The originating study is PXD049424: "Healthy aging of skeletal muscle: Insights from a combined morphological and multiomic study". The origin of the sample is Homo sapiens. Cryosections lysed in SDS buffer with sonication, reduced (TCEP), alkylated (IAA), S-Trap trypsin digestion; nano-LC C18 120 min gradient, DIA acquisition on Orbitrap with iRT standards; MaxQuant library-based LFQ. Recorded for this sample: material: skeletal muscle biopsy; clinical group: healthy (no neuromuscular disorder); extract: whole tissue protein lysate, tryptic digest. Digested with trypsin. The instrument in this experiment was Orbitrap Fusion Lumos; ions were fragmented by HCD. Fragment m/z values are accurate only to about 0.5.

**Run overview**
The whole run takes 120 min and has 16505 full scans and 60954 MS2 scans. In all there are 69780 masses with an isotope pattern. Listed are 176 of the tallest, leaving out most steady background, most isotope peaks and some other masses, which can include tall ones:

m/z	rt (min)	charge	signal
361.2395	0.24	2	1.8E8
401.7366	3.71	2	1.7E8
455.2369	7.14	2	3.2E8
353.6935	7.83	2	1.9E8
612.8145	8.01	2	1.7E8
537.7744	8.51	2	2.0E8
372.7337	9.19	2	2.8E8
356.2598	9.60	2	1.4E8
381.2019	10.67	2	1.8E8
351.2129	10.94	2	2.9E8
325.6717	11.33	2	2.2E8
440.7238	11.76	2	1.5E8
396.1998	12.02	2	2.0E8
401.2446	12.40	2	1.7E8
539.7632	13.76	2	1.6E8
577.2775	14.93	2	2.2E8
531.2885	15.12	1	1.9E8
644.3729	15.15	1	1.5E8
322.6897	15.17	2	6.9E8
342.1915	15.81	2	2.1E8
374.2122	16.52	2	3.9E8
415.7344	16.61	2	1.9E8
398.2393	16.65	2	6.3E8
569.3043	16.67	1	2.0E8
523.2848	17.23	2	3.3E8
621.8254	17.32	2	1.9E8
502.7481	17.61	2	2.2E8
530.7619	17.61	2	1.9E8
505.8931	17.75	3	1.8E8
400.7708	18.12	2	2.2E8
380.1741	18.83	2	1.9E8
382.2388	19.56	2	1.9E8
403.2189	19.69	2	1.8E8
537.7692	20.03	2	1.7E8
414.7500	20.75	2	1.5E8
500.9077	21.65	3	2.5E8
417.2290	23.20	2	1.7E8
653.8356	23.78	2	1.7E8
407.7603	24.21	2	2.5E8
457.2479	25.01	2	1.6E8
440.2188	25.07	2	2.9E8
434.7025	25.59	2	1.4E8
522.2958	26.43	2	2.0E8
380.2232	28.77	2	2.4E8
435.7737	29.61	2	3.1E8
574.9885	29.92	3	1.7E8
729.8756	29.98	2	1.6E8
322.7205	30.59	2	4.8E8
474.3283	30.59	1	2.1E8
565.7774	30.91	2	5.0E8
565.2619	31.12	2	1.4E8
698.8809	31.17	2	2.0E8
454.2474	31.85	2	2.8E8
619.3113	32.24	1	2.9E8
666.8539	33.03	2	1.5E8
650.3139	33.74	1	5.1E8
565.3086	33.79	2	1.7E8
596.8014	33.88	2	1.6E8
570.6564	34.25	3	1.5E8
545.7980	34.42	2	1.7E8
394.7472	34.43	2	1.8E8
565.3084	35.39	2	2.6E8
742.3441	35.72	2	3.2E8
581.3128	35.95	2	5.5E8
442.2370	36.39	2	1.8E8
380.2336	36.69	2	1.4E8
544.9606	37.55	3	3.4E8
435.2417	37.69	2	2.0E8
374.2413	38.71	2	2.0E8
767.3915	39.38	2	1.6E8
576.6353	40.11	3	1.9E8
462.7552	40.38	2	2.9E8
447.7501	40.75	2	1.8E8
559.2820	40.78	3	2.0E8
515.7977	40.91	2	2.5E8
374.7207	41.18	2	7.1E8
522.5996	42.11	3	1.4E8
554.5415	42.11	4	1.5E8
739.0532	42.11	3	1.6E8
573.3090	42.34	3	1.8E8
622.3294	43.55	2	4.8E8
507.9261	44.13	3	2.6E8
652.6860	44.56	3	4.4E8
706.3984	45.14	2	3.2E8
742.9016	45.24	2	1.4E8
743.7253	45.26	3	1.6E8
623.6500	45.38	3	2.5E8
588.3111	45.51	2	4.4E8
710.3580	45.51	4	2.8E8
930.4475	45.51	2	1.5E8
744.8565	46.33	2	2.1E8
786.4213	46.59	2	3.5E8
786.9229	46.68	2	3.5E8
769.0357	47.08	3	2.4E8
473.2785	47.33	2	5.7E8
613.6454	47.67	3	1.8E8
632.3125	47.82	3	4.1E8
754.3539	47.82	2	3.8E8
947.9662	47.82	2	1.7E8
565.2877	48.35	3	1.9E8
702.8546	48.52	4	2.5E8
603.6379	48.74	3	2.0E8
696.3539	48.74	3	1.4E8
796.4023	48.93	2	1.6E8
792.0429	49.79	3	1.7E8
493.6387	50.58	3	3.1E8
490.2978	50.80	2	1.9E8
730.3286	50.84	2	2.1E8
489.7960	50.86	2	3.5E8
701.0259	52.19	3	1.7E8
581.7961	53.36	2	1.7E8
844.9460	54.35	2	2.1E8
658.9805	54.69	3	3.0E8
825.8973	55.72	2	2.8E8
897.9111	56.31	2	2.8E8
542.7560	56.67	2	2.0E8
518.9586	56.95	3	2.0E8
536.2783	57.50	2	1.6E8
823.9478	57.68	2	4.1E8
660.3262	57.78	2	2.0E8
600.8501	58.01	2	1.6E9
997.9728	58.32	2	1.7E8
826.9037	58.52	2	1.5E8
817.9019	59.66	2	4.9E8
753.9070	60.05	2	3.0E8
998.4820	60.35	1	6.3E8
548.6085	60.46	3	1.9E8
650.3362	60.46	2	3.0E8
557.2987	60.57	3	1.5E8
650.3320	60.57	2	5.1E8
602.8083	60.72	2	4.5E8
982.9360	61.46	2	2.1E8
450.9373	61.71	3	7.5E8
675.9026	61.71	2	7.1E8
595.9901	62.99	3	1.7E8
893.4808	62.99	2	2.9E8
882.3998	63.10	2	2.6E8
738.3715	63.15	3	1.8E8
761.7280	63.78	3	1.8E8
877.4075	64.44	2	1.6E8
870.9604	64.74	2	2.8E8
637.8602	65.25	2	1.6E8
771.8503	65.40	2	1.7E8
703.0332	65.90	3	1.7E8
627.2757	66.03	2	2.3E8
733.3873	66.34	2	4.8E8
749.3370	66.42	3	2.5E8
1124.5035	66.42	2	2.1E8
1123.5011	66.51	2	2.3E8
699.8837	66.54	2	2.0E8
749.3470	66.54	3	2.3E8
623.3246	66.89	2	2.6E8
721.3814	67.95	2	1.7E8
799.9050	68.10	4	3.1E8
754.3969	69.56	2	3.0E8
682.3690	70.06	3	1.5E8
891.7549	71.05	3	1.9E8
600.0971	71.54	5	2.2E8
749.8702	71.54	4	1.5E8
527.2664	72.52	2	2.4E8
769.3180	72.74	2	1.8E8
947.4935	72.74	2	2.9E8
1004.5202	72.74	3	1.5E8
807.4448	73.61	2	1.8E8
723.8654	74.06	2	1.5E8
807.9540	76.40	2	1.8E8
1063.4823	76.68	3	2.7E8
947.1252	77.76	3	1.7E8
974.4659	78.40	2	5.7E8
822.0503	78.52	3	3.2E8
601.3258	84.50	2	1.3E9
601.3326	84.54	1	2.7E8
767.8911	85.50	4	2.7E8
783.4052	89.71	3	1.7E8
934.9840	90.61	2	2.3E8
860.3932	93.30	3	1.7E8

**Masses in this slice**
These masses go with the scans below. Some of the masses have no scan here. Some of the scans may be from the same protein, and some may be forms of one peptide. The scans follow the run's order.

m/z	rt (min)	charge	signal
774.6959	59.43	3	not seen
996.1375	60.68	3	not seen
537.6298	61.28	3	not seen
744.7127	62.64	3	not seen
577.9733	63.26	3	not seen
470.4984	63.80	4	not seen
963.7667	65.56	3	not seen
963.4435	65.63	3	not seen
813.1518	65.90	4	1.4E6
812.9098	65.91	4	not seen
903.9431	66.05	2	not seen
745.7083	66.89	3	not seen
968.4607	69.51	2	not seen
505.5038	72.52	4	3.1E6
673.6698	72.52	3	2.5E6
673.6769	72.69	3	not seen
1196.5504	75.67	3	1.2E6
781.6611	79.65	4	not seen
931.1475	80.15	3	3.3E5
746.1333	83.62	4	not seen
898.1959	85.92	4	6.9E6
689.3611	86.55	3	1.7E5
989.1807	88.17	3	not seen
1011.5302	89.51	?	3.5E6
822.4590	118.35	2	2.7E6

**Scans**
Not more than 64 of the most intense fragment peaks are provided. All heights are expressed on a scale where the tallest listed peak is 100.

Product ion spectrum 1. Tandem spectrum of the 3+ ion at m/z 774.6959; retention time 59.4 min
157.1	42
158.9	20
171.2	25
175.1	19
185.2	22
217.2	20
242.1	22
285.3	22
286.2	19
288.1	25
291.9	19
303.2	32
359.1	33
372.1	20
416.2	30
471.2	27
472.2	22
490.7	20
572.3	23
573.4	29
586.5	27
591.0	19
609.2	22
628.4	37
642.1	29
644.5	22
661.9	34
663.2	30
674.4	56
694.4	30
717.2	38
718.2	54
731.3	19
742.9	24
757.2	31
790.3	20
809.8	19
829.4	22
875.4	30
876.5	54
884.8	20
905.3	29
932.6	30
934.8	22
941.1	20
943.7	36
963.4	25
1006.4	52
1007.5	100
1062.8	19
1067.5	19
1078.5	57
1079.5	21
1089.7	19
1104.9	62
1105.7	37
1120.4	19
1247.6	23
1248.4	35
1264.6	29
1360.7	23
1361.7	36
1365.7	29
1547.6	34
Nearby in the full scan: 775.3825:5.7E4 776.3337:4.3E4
Annotation:
  717.2 y6
  359.1 y6++
  1006.4 y8 +C(+57.02)E
  1248.4 y10 +Q(+0.98)I
  1361.7 y11 +L
  1547.6 y12 +W
  809.8 y13++ +A
  875.4 y14++ +M
  718.2 y18+++
  1104.9 y19++ +G
  171.2 b2 +IG
  372.1 y3-H2O
  829.4 y7-NH3
  1067.5 y18-H2O++
  757.2 b8-H2O
  416.2 a5
  158.9 Imm-W
Likeliest peptide: IGGSEEMAWLQ(+0.98)IC(+57.02)EPTEKDK [weak]

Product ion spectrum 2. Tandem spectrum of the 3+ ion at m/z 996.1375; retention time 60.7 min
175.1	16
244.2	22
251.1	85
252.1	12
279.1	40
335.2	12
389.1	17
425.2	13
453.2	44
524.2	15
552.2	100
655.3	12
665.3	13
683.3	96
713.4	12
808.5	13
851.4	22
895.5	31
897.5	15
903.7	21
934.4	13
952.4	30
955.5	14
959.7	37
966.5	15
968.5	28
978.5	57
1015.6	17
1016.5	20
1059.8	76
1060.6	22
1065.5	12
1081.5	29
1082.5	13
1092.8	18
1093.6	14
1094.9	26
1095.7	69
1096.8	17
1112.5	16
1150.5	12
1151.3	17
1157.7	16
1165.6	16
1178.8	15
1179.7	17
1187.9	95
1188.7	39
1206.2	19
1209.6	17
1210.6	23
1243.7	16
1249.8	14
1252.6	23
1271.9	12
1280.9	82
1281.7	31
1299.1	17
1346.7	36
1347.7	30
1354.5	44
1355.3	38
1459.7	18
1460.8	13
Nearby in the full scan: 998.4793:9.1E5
Annotation: no ion series assigned
Likeliest peptide: no confident match

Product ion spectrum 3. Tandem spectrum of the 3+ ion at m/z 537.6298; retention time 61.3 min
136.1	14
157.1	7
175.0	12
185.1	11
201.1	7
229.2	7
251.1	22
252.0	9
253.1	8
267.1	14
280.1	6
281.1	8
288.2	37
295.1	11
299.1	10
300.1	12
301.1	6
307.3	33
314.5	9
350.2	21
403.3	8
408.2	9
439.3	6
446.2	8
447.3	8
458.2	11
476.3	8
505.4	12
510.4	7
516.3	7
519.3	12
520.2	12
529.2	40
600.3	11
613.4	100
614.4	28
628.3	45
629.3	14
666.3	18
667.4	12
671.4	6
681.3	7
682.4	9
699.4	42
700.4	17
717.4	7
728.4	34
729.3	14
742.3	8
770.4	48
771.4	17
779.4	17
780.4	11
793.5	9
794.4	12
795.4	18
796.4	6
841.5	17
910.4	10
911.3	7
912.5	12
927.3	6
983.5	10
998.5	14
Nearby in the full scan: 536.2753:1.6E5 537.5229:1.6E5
Annotation:
  175.0 y1 +R
  288.2 y2 +L
  403.3 y3 +D
  516.3 y4 +L
  613.4 y5 +P
  307.3 y5++
  728.4 y6 +D
  841.5 y7 +L
  912.5 y8 +A
  983.5 y9 +A
  458.2 b4
  529.2 b5 +A
  628.3 b6 +V
  699.4 b7 +A
  350.2 b7++
  770.4 b8 +A
  998.5 b10 +LD
  157.1 y1-H2O
  681.3 b7-H2O
  600.3 a6
  614.4 y5 13C
  629.3 b6 13C
  700.4 b7 13C
  729.3 y6 13C
  771.4 b8 13C
Likeliest peptide: RVSDAVAALDPLDLR [strong]

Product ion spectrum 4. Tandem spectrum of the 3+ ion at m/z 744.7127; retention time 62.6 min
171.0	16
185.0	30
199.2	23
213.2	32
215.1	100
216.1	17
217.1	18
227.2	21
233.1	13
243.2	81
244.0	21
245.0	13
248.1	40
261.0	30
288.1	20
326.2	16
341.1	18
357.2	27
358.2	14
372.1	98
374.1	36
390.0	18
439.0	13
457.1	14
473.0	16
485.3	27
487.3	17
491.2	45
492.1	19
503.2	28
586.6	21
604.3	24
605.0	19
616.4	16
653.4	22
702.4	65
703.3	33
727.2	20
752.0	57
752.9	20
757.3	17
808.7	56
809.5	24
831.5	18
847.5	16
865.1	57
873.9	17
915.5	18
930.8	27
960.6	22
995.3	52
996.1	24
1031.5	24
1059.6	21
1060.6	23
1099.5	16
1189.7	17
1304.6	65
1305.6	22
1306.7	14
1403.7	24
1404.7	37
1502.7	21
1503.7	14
Annotation:
  248.1 y2 +TK
  491.2 y5 +GAD
  604.3 y6 +I
  831.5 y8 +KV
  1060.6 y10 +ND
  1189.7 y11 +E
  1304.6 y12 +D
  1403.7 y13 +V
  702.4 y13++
  1502.7 y14 +V
  752.0 y14++
  808.7 y15++ +I
  865.1 y16++ +L
  930.8 y17++ +M
  995.3 y18++ +E
  1059.6 y19++ +E
  243.2 b2 +LE
  372.1 b3 +E
  503.2 b4 +M
  616.4 b5 +L
  485.3 b4-H2O
  215.1 a2
  492.1 y5 13C
  1305.6 y12 13C
  1503.7 y14 13C
Likeliest peptide: LEEMLIVVDENDKVIGADTK via the M+1 peak [moderate]

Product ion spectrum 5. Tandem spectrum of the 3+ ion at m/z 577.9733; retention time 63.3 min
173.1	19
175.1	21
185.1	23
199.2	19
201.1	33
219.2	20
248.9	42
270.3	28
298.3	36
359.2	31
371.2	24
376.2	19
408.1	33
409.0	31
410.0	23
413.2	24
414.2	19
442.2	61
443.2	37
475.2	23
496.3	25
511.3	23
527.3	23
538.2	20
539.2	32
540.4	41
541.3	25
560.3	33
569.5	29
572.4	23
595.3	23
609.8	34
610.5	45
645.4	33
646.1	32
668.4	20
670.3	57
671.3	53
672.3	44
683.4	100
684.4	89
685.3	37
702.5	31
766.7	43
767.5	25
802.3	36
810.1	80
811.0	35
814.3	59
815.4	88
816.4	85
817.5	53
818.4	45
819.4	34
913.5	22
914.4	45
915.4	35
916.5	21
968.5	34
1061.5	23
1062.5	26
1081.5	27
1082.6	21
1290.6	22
Annotation:
  175.1 y1 +R
  359.2 y3 +LA
  496.3 y4 +H
  595.3 y5 +V
  298.3 y5++
  968.5 y8 +EED
  1081.5 y9 +L
  609.8 y10++ +H
  645.4 y11++ +A
  766.7 y13++ +EL
  810.1 y14++ +S
  540.4 y14+++
  201.1 b2 +LS
  569.5 b10++
  173.1 a2
  572.4 prec-H2O+++
  1082.6 y9 13C
Likeliest peptide: LSELAHLEEDVHLAR [very strong]

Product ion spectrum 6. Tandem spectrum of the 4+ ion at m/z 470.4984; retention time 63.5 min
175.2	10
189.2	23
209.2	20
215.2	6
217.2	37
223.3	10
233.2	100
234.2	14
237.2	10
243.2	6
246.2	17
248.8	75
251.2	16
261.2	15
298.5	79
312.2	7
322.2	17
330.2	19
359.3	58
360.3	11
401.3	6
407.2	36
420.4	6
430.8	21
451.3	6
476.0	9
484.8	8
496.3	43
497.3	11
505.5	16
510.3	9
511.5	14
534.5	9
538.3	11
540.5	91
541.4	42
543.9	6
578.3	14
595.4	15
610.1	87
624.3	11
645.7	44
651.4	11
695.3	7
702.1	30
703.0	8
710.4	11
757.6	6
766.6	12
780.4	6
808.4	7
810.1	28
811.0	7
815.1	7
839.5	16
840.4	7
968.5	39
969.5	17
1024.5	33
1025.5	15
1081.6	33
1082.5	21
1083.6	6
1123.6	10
Relative to scan 5, the neutral mass is about 147.07 Da heavier. Shared peaks include that scan's y5++, y8, y9, y10++, y11++, y13++, y14++ and y14+++.
Annotation:
  175.2 y1 +R
  246.2 y2 +A
  359.3 y3 +L
  496.3 y4 +H
  248.8 y4++
  595.4 y5 +V
  298.5 y5++
  710.4 y6 +D
  839.5 y7 +E
  420.4 y7++
  968.5 y8 +E
  484.8 y8++
  1081.6 y9 +L
  610.1 y10++ +H
  407.2 y10+++
  645.7 y11++ +A
  430.8 y11+++
  702.1 y12++ +L
  766.6 y13++ +E
  810.1 y14++ +S
  540.5 y14+++
  261.2 b2 +FL
  757.6 y13-H2O++
  243.2 b2-H2O
  330.2 b3-H2O
  780.4 b7-H2O
  808.4 b14-H2O++
  233.2 a2
  578.3 y15+++ or y5-NH3
  360.3 y3 13C
  497.3 y4 13C
  840.4 y7 13C
  969.5 y8 13C
  1082.5 y9 13C
Likeliest peptide: FLSELAHLEEDVHLAR [very strong]

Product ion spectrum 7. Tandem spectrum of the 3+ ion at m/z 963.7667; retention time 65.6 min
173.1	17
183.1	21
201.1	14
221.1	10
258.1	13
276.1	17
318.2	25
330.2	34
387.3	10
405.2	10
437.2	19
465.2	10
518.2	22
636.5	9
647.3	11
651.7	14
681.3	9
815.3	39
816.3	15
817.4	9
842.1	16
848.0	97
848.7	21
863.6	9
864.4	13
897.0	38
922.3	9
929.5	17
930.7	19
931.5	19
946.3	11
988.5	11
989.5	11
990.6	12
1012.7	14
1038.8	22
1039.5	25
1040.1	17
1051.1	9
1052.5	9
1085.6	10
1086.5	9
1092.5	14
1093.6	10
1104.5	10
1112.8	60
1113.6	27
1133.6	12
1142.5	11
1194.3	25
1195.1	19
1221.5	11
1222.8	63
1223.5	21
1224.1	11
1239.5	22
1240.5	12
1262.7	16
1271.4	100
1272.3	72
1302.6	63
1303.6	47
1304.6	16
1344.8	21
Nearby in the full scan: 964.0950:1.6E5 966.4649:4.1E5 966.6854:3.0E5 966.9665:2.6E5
Annotation: no ion series assigned
Likeliest peptide: unknown

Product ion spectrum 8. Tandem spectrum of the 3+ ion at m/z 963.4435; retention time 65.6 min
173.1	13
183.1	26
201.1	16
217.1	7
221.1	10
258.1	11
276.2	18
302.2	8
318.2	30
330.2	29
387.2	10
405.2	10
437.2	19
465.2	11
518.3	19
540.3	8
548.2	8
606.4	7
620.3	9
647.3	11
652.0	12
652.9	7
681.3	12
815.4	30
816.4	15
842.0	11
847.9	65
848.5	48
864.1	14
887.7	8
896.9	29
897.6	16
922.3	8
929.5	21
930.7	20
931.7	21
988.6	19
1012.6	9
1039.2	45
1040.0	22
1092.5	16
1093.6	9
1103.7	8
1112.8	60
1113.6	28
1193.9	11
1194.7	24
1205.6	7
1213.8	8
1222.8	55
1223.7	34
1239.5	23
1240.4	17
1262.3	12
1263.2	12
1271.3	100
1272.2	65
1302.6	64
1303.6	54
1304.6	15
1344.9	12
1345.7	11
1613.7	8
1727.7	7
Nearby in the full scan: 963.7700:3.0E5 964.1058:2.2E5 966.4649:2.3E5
Annotation:
  276.2 y2 +EK
  405.2 y3 +E
  518.3 y4 +L
  647.3 y5 +E
  815.4 y7 +PA
  929.5 y8 +N
  465.2 y8++
  1092.5 y9 +Y
  1205.6 y10 +L
  1302.6 y11 +P
  652.0 y11++
  1613.7 y14 +SSH
  887.7 y15++ +C(+57.02)
  988.6 y17++ +DS
  1039.2 y18++ +T
  1112.8 y19++ +F
  1193.9 y20++ +Y
  1222.8 y21++ +G
  1271.3 y22++ +P
  847.9 y22+++
  1344.9 y23++ +F
  896.9 y23+++
  201.1 b2 +VT
  258.1 y2-H2O
  387.2 y3-H2O
  1103.7 y19-H2O++
  1213.8 y21-H2O++
  183.1 b2-H2O
  330.2 b3-H2O
  173.1 a2
  816.4 y7 13C
  1093.6 y9 13C
  1303.6 y11 13C
Likeliest peptide: VTFPGYFTDSC(+57.02)SSHPLYNPAELEEK [very strong]

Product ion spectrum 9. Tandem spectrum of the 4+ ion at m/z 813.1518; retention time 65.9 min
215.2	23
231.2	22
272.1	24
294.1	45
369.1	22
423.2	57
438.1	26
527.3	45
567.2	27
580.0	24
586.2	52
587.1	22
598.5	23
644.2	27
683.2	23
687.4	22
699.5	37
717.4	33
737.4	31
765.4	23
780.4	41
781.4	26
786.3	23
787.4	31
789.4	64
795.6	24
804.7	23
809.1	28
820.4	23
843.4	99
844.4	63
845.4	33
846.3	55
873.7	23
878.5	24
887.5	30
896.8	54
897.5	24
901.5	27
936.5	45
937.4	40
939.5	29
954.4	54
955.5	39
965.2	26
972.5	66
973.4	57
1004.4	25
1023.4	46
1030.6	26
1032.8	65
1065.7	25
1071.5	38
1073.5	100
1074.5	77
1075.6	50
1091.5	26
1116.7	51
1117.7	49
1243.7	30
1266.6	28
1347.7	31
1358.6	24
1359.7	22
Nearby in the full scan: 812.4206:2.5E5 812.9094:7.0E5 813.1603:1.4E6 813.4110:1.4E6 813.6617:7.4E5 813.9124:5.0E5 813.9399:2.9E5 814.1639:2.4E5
Annotation:
  294.1 y2 +FK
  423.2 y3 +E
  586.2 y4 +Y
  699.5 y5 +L
  786.3 y6 +S
  843.4 y7 +G
  972.5 y8 +E
  1073.5 y9 +T
  1243.7 y11 +GL
  1358.6 y12 +D
  780.4 y14++ +TV
  438.1 b3 +NWH
  567.2 b4 +E
  846.3 b15++
  896.8 b16++ +T
  598.5 b16+++
  1004.4 b18++ +VD
  1032.8 b19++ +G
  587.1 y4 13C
  844.4 y7 13C
  1074.5 y9 13C
  1359.7 y12 13C
Likeliest peptide: NWHEVN(+0.98)SSPSKPTILTVDGLTEGSLYEFK [weak]; alternatively NWHEVNSSPSKPTILTVDGLTEGSLYEFK via the M+1 peak [very weak]

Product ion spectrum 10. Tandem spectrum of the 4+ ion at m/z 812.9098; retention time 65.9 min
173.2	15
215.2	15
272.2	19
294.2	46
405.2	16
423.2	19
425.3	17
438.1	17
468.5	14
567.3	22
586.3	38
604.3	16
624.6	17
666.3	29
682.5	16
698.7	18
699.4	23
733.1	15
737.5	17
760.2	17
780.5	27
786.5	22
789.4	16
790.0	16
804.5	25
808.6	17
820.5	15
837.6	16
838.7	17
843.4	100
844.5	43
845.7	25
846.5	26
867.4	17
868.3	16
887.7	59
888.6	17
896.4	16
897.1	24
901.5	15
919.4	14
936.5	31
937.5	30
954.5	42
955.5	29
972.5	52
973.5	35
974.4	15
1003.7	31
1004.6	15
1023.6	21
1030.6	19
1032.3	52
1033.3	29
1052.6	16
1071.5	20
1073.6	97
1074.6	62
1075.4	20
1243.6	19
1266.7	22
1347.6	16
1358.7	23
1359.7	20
Annotation:
  294.2 y2 +FK
  423.2 y3 +E
  586.3 y4 +Y
  699.4 y5 +L
  786.5 y6 +S
  843.4 y7 +G
  972.5 y8 +E
  1073.6 y9 +T
  1243.6 y11 +GL
  1358.7 y12 +D
  438.1 b3 +NWH
  567.3 b4 +E
  666.3 b5 +V
  867.4 b7 +NS
  954.5 b8 +S
  733.1 b13++
  789.4 b14++ +I
  896.4 b16++ +LT
  1003.7 b18++ +VD
  1032.3 b19++ +G
  405.2 y3-H2O
  887.7 b16-H2O++
  1266.7 b24-H2O++ or b11
  808.6 prec-H2O++++
  844.5 y7 13C
  973.5 y8 13C
  1074.6 y9 13C
  1359.7 y12 13C
Likeliest peptide: NWHEVNSSPSKPTILTVDGLTEGSLYEFK [very strong]

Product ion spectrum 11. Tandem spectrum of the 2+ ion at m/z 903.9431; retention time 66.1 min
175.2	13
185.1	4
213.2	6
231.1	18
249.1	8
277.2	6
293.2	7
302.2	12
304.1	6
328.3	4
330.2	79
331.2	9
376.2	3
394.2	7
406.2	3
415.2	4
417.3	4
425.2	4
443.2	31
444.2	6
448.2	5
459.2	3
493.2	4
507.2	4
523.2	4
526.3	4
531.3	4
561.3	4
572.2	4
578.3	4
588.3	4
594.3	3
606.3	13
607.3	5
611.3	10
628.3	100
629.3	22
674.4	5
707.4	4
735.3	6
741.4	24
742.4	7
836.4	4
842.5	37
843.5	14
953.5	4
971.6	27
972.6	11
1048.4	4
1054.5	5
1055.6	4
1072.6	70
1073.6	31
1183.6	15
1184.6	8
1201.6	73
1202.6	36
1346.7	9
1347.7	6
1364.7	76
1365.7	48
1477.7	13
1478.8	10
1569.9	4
Annotation:
  175.2 y1 +R
  304.1 y2 +E
  417.3 y3 +L
  531.3 y4 +N
  628.3 y5 +P
  741.4 y6 +L
  842.5 y7 +T
  971.6 y8 +E
  1072.6 y9 +T
  1201.6 y10 +E
  1364.7 y11 +Y
  1477.7 y12 +L
  231.1 b2 +DD
  330.2 b3 +V
  443.2 b4 +L
  606.3 b5 +Y
  735.3 b6 +E
  836.4 b7 +T
  611.3 y5-NH3
  953.5 y8-H2O
  1054.5 y9-H2O
  1183.6 y10-H2O
  1346.7 y11-H2O
  213.2 b2-H2O
  425.2 b4-H2O
  588.3 b5-H2O
  1048.4 b9-H2O
  302.2 a3
  415.2 a4
  578.3 a5
  707.4 a6
  444.2 b4 13C
  607.3 b5 13C
  629.3 y5 13C
  742.4 y6 13C
  843.5 y7 13C
  972.6 y8 13C
  1073.6 y9 13C
  1202.6 y10 13C
  1365.7 y11 13C
  1478.8 y12 13C
Likeliest peptide: DDVLYETETLPNLER [very strong]

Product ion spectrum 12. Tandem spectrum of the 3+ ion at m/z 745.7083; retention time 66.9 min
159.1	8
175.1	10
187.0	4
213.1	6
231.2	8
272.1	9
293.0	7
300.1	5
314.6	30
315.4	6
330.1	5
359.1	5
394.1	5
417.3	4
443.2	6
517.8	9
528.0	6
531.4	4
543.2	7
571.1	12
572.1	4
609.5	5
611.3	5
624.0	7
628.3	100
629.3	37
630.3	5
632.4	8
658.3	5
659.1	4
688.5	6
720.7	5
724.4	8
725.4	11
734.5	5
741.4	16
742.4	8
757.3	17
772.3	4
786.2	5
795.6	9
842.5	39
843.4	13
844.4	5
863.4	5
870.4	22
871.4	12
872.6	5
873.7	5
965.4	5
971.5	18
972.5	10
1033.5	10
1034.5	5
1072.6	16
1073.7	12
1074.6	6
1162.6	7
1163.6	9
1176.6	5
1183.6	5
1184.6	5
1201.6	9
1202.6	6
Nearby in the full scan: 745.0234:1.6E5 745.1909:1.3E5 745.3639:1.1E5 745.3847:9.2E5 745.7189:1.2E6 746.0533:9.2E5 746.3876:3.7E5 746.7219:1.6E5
Annotation:
  175.1 y1 +R
  417.3 y3 +LE
  531.4 y4 +N
  628.3 y5 +P
  314.6 y5++
  741.4 y6 +L
  842.5 y7 +T
  971.5 y8 +E
  1072.6 y9 +T
  1201.6 y10 +E
  300.1 b2 +WL
  543.2 b4 +KD
  658.3 b5 +D
  757.3 b6 +V
  870.4 b7 +L
  1033.5 b8 +Y
  517.8 b8++
  1162.6 b9 +E
  632.4 b10++ +T
  611.3 y5-NH3
  724.4 y6-NH3
  1183.6 y10-H2O
  272.1 a2 or b4++
  629.3 y5 13C
  742.4 y6 13C
  843.4 y7 13C
  871.4 b7 13C
  972.5 y8 13C
  1034.5 b8 13C
  1073.7 y9 13C
  1202.6 y10 13C
Likeliest peptide: WLKDDVLYETETLPNLER via the M+1 peak [weak]

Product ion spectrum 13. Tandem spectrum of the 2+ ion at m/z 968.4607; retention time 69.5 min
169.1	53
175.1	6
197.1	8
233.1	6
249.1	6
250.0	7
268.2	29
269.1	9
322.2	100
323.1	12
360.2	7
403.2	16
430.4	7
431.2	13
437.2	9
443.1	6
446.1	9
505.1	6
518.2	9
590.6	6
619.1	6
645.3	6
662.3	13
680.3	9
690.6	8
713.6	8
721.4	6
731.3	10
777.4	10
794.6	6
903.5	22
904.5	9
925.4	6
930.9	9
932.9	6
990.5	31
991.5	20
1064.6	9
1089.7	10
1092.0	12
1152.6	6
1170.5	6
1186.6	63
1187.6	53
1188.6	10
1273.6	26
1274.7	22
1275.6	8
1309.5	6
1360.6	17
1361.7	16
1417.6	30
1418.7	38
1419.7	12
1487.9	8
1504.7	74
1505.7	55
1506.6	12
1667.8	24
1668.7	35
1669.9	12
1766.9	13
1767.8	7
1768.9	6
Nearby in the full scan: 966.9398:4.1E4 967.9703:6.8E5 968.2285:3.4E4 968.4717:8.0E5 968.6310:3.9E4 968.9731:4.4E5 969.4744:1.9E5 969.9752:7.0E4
Annotation:
  175.1 y1 +R
  322.2 y2 +F
  437.2 y3 +D
  903.5 y7
  990.5 y8 +S
  1089.7 y9 +V
  1186.6 y10 +P
  1273.6 y11 +S
  1360.6 y12 +S
  1417.6 y13 +G
  1504.7 y14 +S
  1667.8 y15 +Y
  1766.9 y16 +V
  169.1 b2 +AP
  268.2 b3 +V
  431.2 b4 +Y
  518.2 b5 +S
  662.3 b7 +GS
  250.0 b3-H2O
  645.3 b7-NH3
  731.3 b8-H2O
  403.2 a4
  721.4 a8
  904.5 y7 13C
  991.5 y8 13C
  1187.6 y10 13C
  1274.7 y11 13C
  1361.7 y12 13C
  1505.7 y14 13C
  1767.8 y16 13C
Likeliest peptide: APVYSGSSPVSGYFVDFR via the M+1 peak [weak]

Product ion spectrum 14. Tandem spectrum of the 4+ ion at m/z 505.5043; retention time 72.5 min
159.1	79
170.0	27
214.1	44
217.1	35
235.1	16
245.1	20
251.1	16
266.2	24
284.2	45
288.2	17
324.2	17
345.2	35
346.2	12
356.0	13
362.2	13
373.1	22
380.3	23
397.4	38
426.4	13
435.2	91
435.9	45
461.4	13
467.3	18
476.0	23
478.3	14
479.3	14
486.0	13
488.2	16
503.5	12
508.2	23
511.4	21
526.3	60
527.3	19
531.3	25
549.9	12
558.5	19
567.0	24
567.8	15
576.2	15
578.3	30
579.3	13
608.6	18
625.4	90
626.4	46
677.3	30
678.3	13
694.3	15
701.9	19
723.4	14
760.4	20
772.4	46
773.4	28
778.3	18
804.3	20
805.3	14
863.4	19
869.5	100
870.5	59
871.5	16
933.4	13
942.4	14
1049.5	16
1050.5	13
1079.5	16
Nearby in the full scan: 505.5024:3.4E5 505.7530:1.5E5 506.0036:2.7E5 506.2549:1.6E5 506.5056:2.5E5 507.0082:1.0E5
Annotation:
  284.2 y2 +HK
  397.4 y3 +L
  526.3 y4 +E
  625.4 y5 +V
  772.4 y6 +F
  869.5 y7 +P
  435.2 y7++
  486.0 y8++ +T
  549.9 y14+++
  373.1 b2 +WW
  476.0 b7++
  1049.5 b8 +V
  576.2 b9++ +T
  266.2 y2-H2O
  567.0 b9-H2O++
  345.2 a2
  159.1 Imm-W
  527.3 y4 13C
  626.4 y5 13C
  773.4 y6 13C
  870.5 y7 13C
Likeliest peptide: WWPHLDDVTPFVELHK [strong]

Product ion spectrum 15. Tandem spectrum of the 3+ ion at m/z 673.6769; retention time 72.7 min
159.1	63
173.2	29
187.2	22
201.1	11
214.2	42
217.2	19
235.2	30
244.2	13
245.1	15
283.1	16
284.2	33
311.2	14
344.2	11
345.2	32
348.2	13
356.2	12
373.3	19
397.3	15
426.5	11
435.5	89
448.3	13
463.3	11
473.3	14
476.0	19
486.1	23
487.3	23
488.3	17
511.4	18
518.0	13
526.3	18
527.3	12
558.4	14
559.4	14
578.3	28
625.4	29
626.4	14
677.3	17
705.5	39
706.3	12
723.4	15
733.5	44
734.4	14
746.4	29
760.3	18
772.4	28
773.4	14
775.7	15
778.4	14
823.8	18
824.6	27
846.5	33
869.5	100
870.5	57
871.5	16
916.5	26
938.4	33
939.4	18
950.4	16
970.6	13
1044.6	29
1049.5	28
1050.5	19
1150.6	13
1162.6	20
The same neutral mass as scan 14, in a different charge state and at about the same time. The peaks in common include scan 14's y2, y3, y4, y5, y6, y7, y7++ and y8++.
Annotation:
  284.2 y2 +HK
  397.3 y3 +L
  526.3 y4 +E
  625.4 y5 +V
  772.4 y6 +F
  869.5 y7 +P
  435.5 y7++
  970.6 y8 +T
  486.1 y8++
  775.7 y13++
  823.8 y14++ +P
  373.3 b2 +WW
  950.4 b7
  1049.5 b8 +V
  1150.6 b9 +T
  345.2 a2
  159.1 Imm-W
  626.4 y5 13C
  773.4 y6 13C
  870.5 y7 13C
  1050.5 b8 13C
Likeliest peptide: WWPHLDDVTPFVELHK [very strong]

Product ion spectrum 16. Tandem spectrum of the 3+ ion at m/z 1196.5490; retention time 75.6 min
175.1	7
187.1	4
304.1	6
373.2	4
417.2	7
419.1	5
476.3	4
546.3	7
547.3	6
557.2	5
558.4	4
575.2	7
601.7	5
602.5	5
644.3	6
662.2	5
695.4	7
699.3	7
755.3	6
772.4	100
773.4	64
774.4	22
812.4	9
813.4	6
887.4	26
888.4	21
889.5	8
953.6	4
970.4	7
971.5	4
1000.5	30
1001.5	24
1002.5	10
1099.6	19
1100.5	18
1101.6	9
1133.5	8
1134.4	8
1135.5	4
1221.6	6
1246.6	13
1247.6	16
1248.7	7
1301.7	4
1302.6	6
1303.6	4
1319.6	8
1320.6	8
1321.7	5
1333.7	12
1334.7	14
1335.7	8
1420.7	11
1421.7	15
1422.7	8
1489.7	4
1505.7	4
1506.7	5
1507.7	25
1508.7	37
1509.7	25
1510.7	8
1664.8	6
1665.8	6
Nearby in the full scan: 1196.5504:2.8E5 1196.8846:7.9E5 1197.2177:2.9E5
Annotation:
  175.1 y1 +R
  304.1 y2 +E
  417.2 y3 +L
  546.3 y4 +E
  772.4 y6 +PE
  887.4 y7 +D
  1000.5 y8 +L
  1099.6 y9 +V
  1246.6 y10 +F
  1333.7 y11 +S
  1420.7 y12 +S
  1507.7 y13 +S
  813.4 b7
  971.5 b9 +GT
  1221.6 b11 +YS
  1506.7 b14 +VSV
  755.3 y6-NH3
  1302.6 b12-H2O
  557.2 a5
  773.4 y6 13C
  1001.5 y8 13C
Likeliest peptide: N(+0.98)PDKEDLGTYSVSVSDTDGVSSSFVLDPEELER [moderate]; alternatively NPDKEDLGTYSVSVSDTDGVSSSFVLDPEELER via the M+1 peak [very weak]

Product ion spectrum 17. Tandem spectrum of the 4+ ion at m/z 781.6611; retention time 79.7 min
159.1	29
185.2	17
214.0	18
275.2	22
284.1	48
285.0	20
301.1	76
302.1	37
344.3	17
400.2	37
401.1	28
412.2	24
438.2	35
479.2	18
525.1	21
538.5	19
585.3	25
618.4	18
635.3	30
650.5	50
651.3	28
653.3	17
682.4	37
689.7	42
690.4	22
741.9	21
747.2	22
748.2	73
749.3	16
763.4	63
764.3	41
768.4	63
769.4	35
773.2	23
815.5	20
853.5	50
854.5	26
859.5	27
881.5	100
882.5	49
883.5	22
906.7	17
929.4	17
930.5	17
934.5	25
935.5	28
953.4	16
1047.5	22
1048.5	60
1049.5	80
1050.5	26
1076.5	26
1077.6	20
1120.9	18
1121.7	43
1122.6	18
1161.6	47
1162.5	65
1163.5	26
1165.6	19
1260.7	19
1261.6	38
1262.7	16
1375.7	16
Annotation:
  284.1 y2 +HK
  929.4 y7
  1076.5 y8 +F
  815.5 y13++
  1120.9 y19++
  768.4 b7
  881.5 b8 +I
  747.2 b14++
  1162.5 b21++
  906.7 y15-H2O++
  1260.7 b23-H2O++
  769.4 b7 13C
  882.5 b8 13C
  1077.6 y8 13C
Likeliest peptide: RLQAELGIPGEQISPEDIVFMTIYHHK via the M+2 peak [weak]

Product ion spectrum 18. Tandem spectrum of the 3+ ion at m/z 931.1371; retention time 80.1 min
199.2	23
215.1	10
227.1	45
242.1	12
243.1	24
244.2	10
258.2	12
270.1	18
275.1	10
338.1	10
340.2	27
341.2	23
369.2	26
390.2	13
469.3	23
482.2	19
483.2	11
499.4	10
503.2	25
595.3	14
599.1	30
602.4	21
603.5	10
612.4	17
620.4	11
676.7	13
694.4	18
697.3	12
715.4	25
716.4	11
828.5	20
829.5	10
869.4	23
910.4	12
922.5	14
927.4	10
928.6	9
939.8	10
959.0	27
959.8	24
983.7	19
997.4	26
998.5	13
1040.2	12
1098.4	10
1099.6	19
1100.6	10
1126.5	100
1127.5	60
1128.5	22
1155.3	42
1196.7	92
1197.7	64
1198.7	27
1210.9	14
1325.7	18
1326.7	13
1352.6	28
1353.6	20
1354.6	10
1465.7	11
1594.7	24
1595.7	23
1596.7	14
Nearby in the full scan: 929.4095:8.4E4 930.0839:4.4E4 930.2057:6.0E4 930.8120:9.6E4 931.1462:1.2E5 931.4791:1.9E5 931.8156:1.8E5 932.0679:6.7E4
Annotation:
  275.1 y2 +QK
  390.2 y3 +D
  503.2 y4 +L
  602.4 y5 +V
  715.4 y6 +I
  828.5 y7 +I
  927.4 y8 +V
  1099.6 y10 +GD
  1196.7 y11 +P
  599.1 y11++
  1325.7 y12 +E
  227.1 b2 +IL
  697.3 b6
  869.4 b8 +GD
  997.4 b9 +Q
  499.4 b9++
  1126.5 b10 +E
  612.4 b11++ +P
  1352.6 b12 +E
  676.7 b12++
  1465.7 b13 +L
  1594.7 b14 +E
  258.2 y2-NH3
  199.2 a2
  603.5 y5 13C
  716.4 y6 13C
  829.5 y7 13C
  998.5 b9 13C
  1100.6 y10 13C
  1127.5 b10 13C
  1197.7 y11 13C
  1326.7 y12 13C
  1353.6 b12 13C
  1595.7 b14 13C
Likeliest peptide: ILFHGEGDQEPELEPGDVIIVLDQK via the M+1 peak [weak]

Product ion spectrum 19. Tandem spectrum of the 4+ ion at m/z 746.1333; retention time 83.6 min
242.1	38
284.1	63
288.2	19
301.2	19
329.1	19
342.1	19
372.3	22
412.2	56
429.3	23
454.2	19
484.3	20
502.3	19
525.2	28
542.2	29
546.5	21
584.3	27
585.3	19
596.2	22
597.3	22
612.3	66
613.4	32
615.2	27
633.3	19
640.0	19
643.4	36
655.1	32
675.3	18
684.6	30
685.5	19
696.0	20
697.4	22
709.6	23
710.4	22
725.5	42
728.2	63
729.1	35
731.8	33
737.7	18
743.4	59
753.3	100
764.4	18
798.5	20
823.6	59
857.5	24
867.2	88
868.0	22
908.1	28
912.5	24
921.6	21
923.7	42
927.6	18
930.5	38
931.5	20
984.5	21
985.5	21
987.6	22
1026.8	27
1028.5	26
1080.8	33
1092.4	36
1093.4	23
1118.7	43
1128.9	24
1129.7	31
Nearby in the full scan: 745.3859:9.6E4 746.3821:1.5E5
Annotation:
  284.1 y2 +HK
  584.3 y4 +YH
  798.5 y6 +TI
  596.2 y9++ +VFM(+15.99)
  823.6 y13++
  867.2 y14++ +S
  923.7 y15++ +I
  987.6 y16++ +Q
  1080.8 y18++ +GE
  1128.9 y19++ +P
  753.3 y19+++
  242.1 b2 +LQ
  612.3 b6
  725.5 b7 +I
  697.4 y5 or a7
  1092.4 y8 or b20++
  613.4 b6 13C
Likeliest peptide: LQAELGIPGEQISPEDIVFM(+15.99)TIYHHK [very strong]

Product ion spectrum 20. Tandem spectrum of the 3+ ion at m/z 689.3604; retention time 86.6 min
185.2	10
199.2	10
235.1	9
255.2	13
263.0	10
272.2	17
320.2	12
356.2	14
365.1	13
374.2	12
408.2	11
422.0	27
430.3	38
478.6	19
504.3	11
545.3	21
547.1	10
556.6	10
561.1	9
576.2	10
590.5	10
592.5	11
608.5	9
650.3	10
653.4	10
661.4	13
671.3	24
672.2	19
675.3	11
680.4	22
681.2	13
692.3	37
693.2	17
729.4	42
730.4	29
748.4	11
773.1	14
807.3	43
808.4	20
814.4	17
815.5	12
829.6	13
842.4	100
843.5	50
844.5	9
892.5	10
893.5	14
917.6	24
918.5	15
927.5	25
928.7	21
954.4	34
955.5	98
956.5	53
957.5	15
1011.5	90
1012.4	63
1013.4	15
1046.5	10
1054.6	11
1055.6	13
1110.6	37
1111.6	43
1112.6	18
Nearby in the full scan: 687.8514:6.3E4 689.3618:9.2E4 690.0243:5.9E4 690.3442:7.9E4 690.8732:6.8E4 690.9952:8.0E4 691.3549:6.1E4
Annotation:
  272.2 y2 +PR
  430.3 y4 +GT
  545.3 y5 +D
  692.3 y6 +F
  807.3 y7 +D
  954.4 y8 +F
  1011.5 y9 +G
  1110.6 y10 +V
  729.4 b7
  842.4 b8 +L
  422.0 b8++
  478.6 b9++ +I
  1054.6 b10 +V
  1111.6 b11 +G
  556.6 b11++
  255.2 y2-NH3
  675.3 y6-NH3
  693.2 y6 13C
  808.4 y7 13C
  843.5 b8 13C
  1012.4 y9 13C
  1112.6 b11 13C
Likeliest peptide: RPFGISALIVGFDFDGTPR via the M+1 peak [very weak]

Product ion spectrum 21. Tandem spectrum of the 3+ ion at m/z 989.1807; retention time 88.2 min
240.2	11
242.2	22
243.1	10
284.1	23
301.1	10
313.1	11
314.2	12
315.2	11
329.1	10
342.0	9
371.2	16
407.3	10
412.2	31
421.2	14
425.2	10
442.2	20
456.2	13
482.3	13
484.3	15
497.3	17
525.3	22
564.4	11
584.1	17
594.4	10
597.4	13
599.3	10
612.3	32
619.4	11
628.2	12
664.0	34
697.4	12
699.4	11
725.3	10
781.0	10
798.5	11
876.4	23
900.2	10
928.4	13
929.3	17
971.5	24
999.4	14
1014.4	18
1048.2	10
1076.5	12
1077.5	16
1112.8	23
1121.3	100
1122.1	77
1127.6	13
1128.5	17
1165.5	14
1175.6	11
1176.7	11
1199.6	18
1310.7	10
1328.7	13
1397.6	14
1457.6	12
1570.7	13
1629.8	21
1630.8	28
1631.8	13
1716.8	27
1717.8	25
Relative to scan 19, the neutral mass is about 15.98 Da lighter. The peaks in common include that scan's b2, b6, b7 and y2. Moved by the same mass, divided by the ion's charge: that scan's y19++ to 1121.3.
Annotation:
  284.1 y2 +HK
  421.2 y3 +H
  929.3 y7
  1076.5 y8 +F
  1175.6 y9 +V
  1629.8 y13
  1716.8 y14 +S
  1121.3 y19++
  242.2 b2 +LQ
  313.1 b3 +A
  442.2 b4 +E
  612.3 b6 +LG
  725.3 b7 +I
  412.2 b8++ +P
  425.2 b4-NH3
  594.4 b6-H2O
  697.4 y5 or a7
  1717.8 y14 13C
Likeliest peptide: LQAELGIPGEQISPEDIVFMTIYHHK [very strong]

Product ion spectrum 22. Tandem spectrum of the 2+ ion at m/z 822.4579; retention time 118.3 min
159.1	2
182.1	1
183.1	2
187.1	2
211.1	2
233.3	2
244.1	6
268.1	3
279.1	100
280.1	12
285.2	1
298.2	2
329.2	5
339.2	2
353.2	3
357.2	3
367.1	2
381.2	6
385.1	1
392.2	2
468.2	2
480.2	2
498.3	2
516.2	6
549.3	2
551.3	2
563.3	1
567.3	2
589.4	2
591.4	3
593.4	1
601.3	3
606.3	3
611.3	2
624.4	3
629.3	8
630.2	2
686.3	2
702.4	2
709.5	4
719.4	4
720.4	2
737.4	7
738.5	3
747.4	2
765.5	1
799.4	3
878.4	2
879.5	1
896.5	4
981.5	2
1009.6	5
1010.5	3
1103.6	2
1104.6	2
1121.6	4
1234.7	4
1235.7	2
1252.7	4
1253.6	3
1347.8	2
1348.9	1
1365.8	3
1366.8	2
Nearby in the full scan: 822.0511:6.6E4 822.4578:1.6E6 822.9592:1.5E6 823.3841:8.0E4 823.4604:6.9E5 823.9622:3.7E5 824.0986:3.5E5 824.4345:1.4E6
Annotation:
  182.1 y1 +Y
  279.1 y2 +P
  392.2 y3 +I
  187.1 b2 +SV
  244.1 b3 +G
  357.2 b4 +L
  624.4 b7 +PIG
  737.4 b8 +L
  1121.6 b12
  1252.7 b13 +M
  1365.8 b14 +I
  549.3 b6-H2O
  606.3 b7-H2O
  719.4 b8-H2O
  1103.6 b12-H2O
  1234.7 b13-H2O
  329.2 a4
  709.5 a8
  720.4 b8-H2O 13C
  738.5 b8 13C
  1235.7 b13-H2O 13C
  1253.6 b13 13C
  1366.8 b14 13C
Likeliest peptide: SVGLPIGLPLSSMIPY [very strong]

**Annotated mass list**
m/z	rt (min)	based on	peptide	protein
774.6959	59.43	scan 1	IGGSEEMAWLQ(+0.98)IC(+57.02)EPTEKDK (uncertain)	MYOM2, if the peptide is right
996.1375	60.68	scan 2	unknown	-
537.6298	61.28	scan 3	RVSDAVAALDPLDLR	MYOM2
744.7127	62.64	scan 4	LEEMLIVVDENDKVIGADTK via the M+1 peak (uncertain)	IDI2, if the peptide is right
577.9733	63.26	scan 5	LSELAHLEEDVHLAR	MYOM2
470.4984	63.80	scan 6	FLSELAHLEEDVHLAR	MYOM2
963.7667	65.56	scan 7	unknown	-
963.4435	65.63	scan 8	VTFPGYFTDSC(+57.02)SSHPLYNPAELEEK	IDI2
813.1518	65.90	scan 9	NWHEVN(+0.98)SSPSKPTILTVDGLTEGSLYEFK (uncertain)	MYOM2, if the peptide is right
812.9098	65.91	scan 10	NWHEVNSSPSKPTILTVDGLTEGSLYEFK	MYOM2
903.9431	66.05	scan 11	DDVLYETETLPNLER	MYOM2
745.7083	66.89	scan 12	WLKDDVLYETETLPNLER via the M+1 peak (only a guess)	MYOM2, if the peptide is right
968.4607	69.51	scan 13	APVYSGSSPVSGYFVDFR via the M+1 peak (only a guess)	MYOM2, if the peptide is right
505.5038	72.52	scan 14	WWPHLDDVTPFVELHK	IDI2
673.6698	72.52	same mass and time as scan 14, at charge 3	WWPHLDDVTPFVELHK	IDI2
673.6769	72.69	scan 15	WWPHLDDVTPFVELHK	IDI2
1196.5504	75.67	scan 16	N(+0.98)PDKEDLGTYSVSVSDTDGVSSSFVLDPEELER (modification uncertain)	MYOM2
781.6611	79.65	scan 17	RLQAELGIPGEQISPEDIVFMTIYHHK via the M+2 peak (uncertain)	IDI2, if the peptide is right
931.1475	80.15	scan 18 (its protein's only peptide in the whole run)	ILFHGEGDQEPELEPGDVIIVLDQK via the M+1 peak (uncertain)	DNAJA4, if the peptide is right (rests on one peptide)
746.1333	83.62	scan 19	LQAELGIPGEQISPEDIVFM(+15.99)TIYHHK	IDI2
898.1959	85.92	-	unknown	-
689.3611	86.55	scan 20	RPFGISALIVGFDFDGTPR via the M+1 peak (only a guess)	PSMA7, if the peptide is right
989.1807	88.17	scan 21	LQAELGIPGEQISPEDIVFMTIYHHK	IDI2
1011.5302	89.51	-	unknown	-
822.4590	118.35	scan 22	SVGLPIGLPLSSMIPY	MYOM2

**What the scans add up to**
- Scans 3, 5, 6, 10, 11, 16 and 22: 7 peptides of Myomesin-2 (MYOM2, P54296). These scans cover residues 104-119, 258-273, 470-484, 756-784, 971-1003 and 1166-1180 of its 1465 residues. Scans 1, 9, 12 and 13 may belong here too.
- Scans 8, 14, 15, 19 and 21: 3 peptides of Isopentenyl-diphosphate delta-isomerase 2 (IDI2, Q9BXS1). These scans cover residues 75-99, 112-137 and 208-223 of its 227 residues. Scans 4 and 17 may belong here too.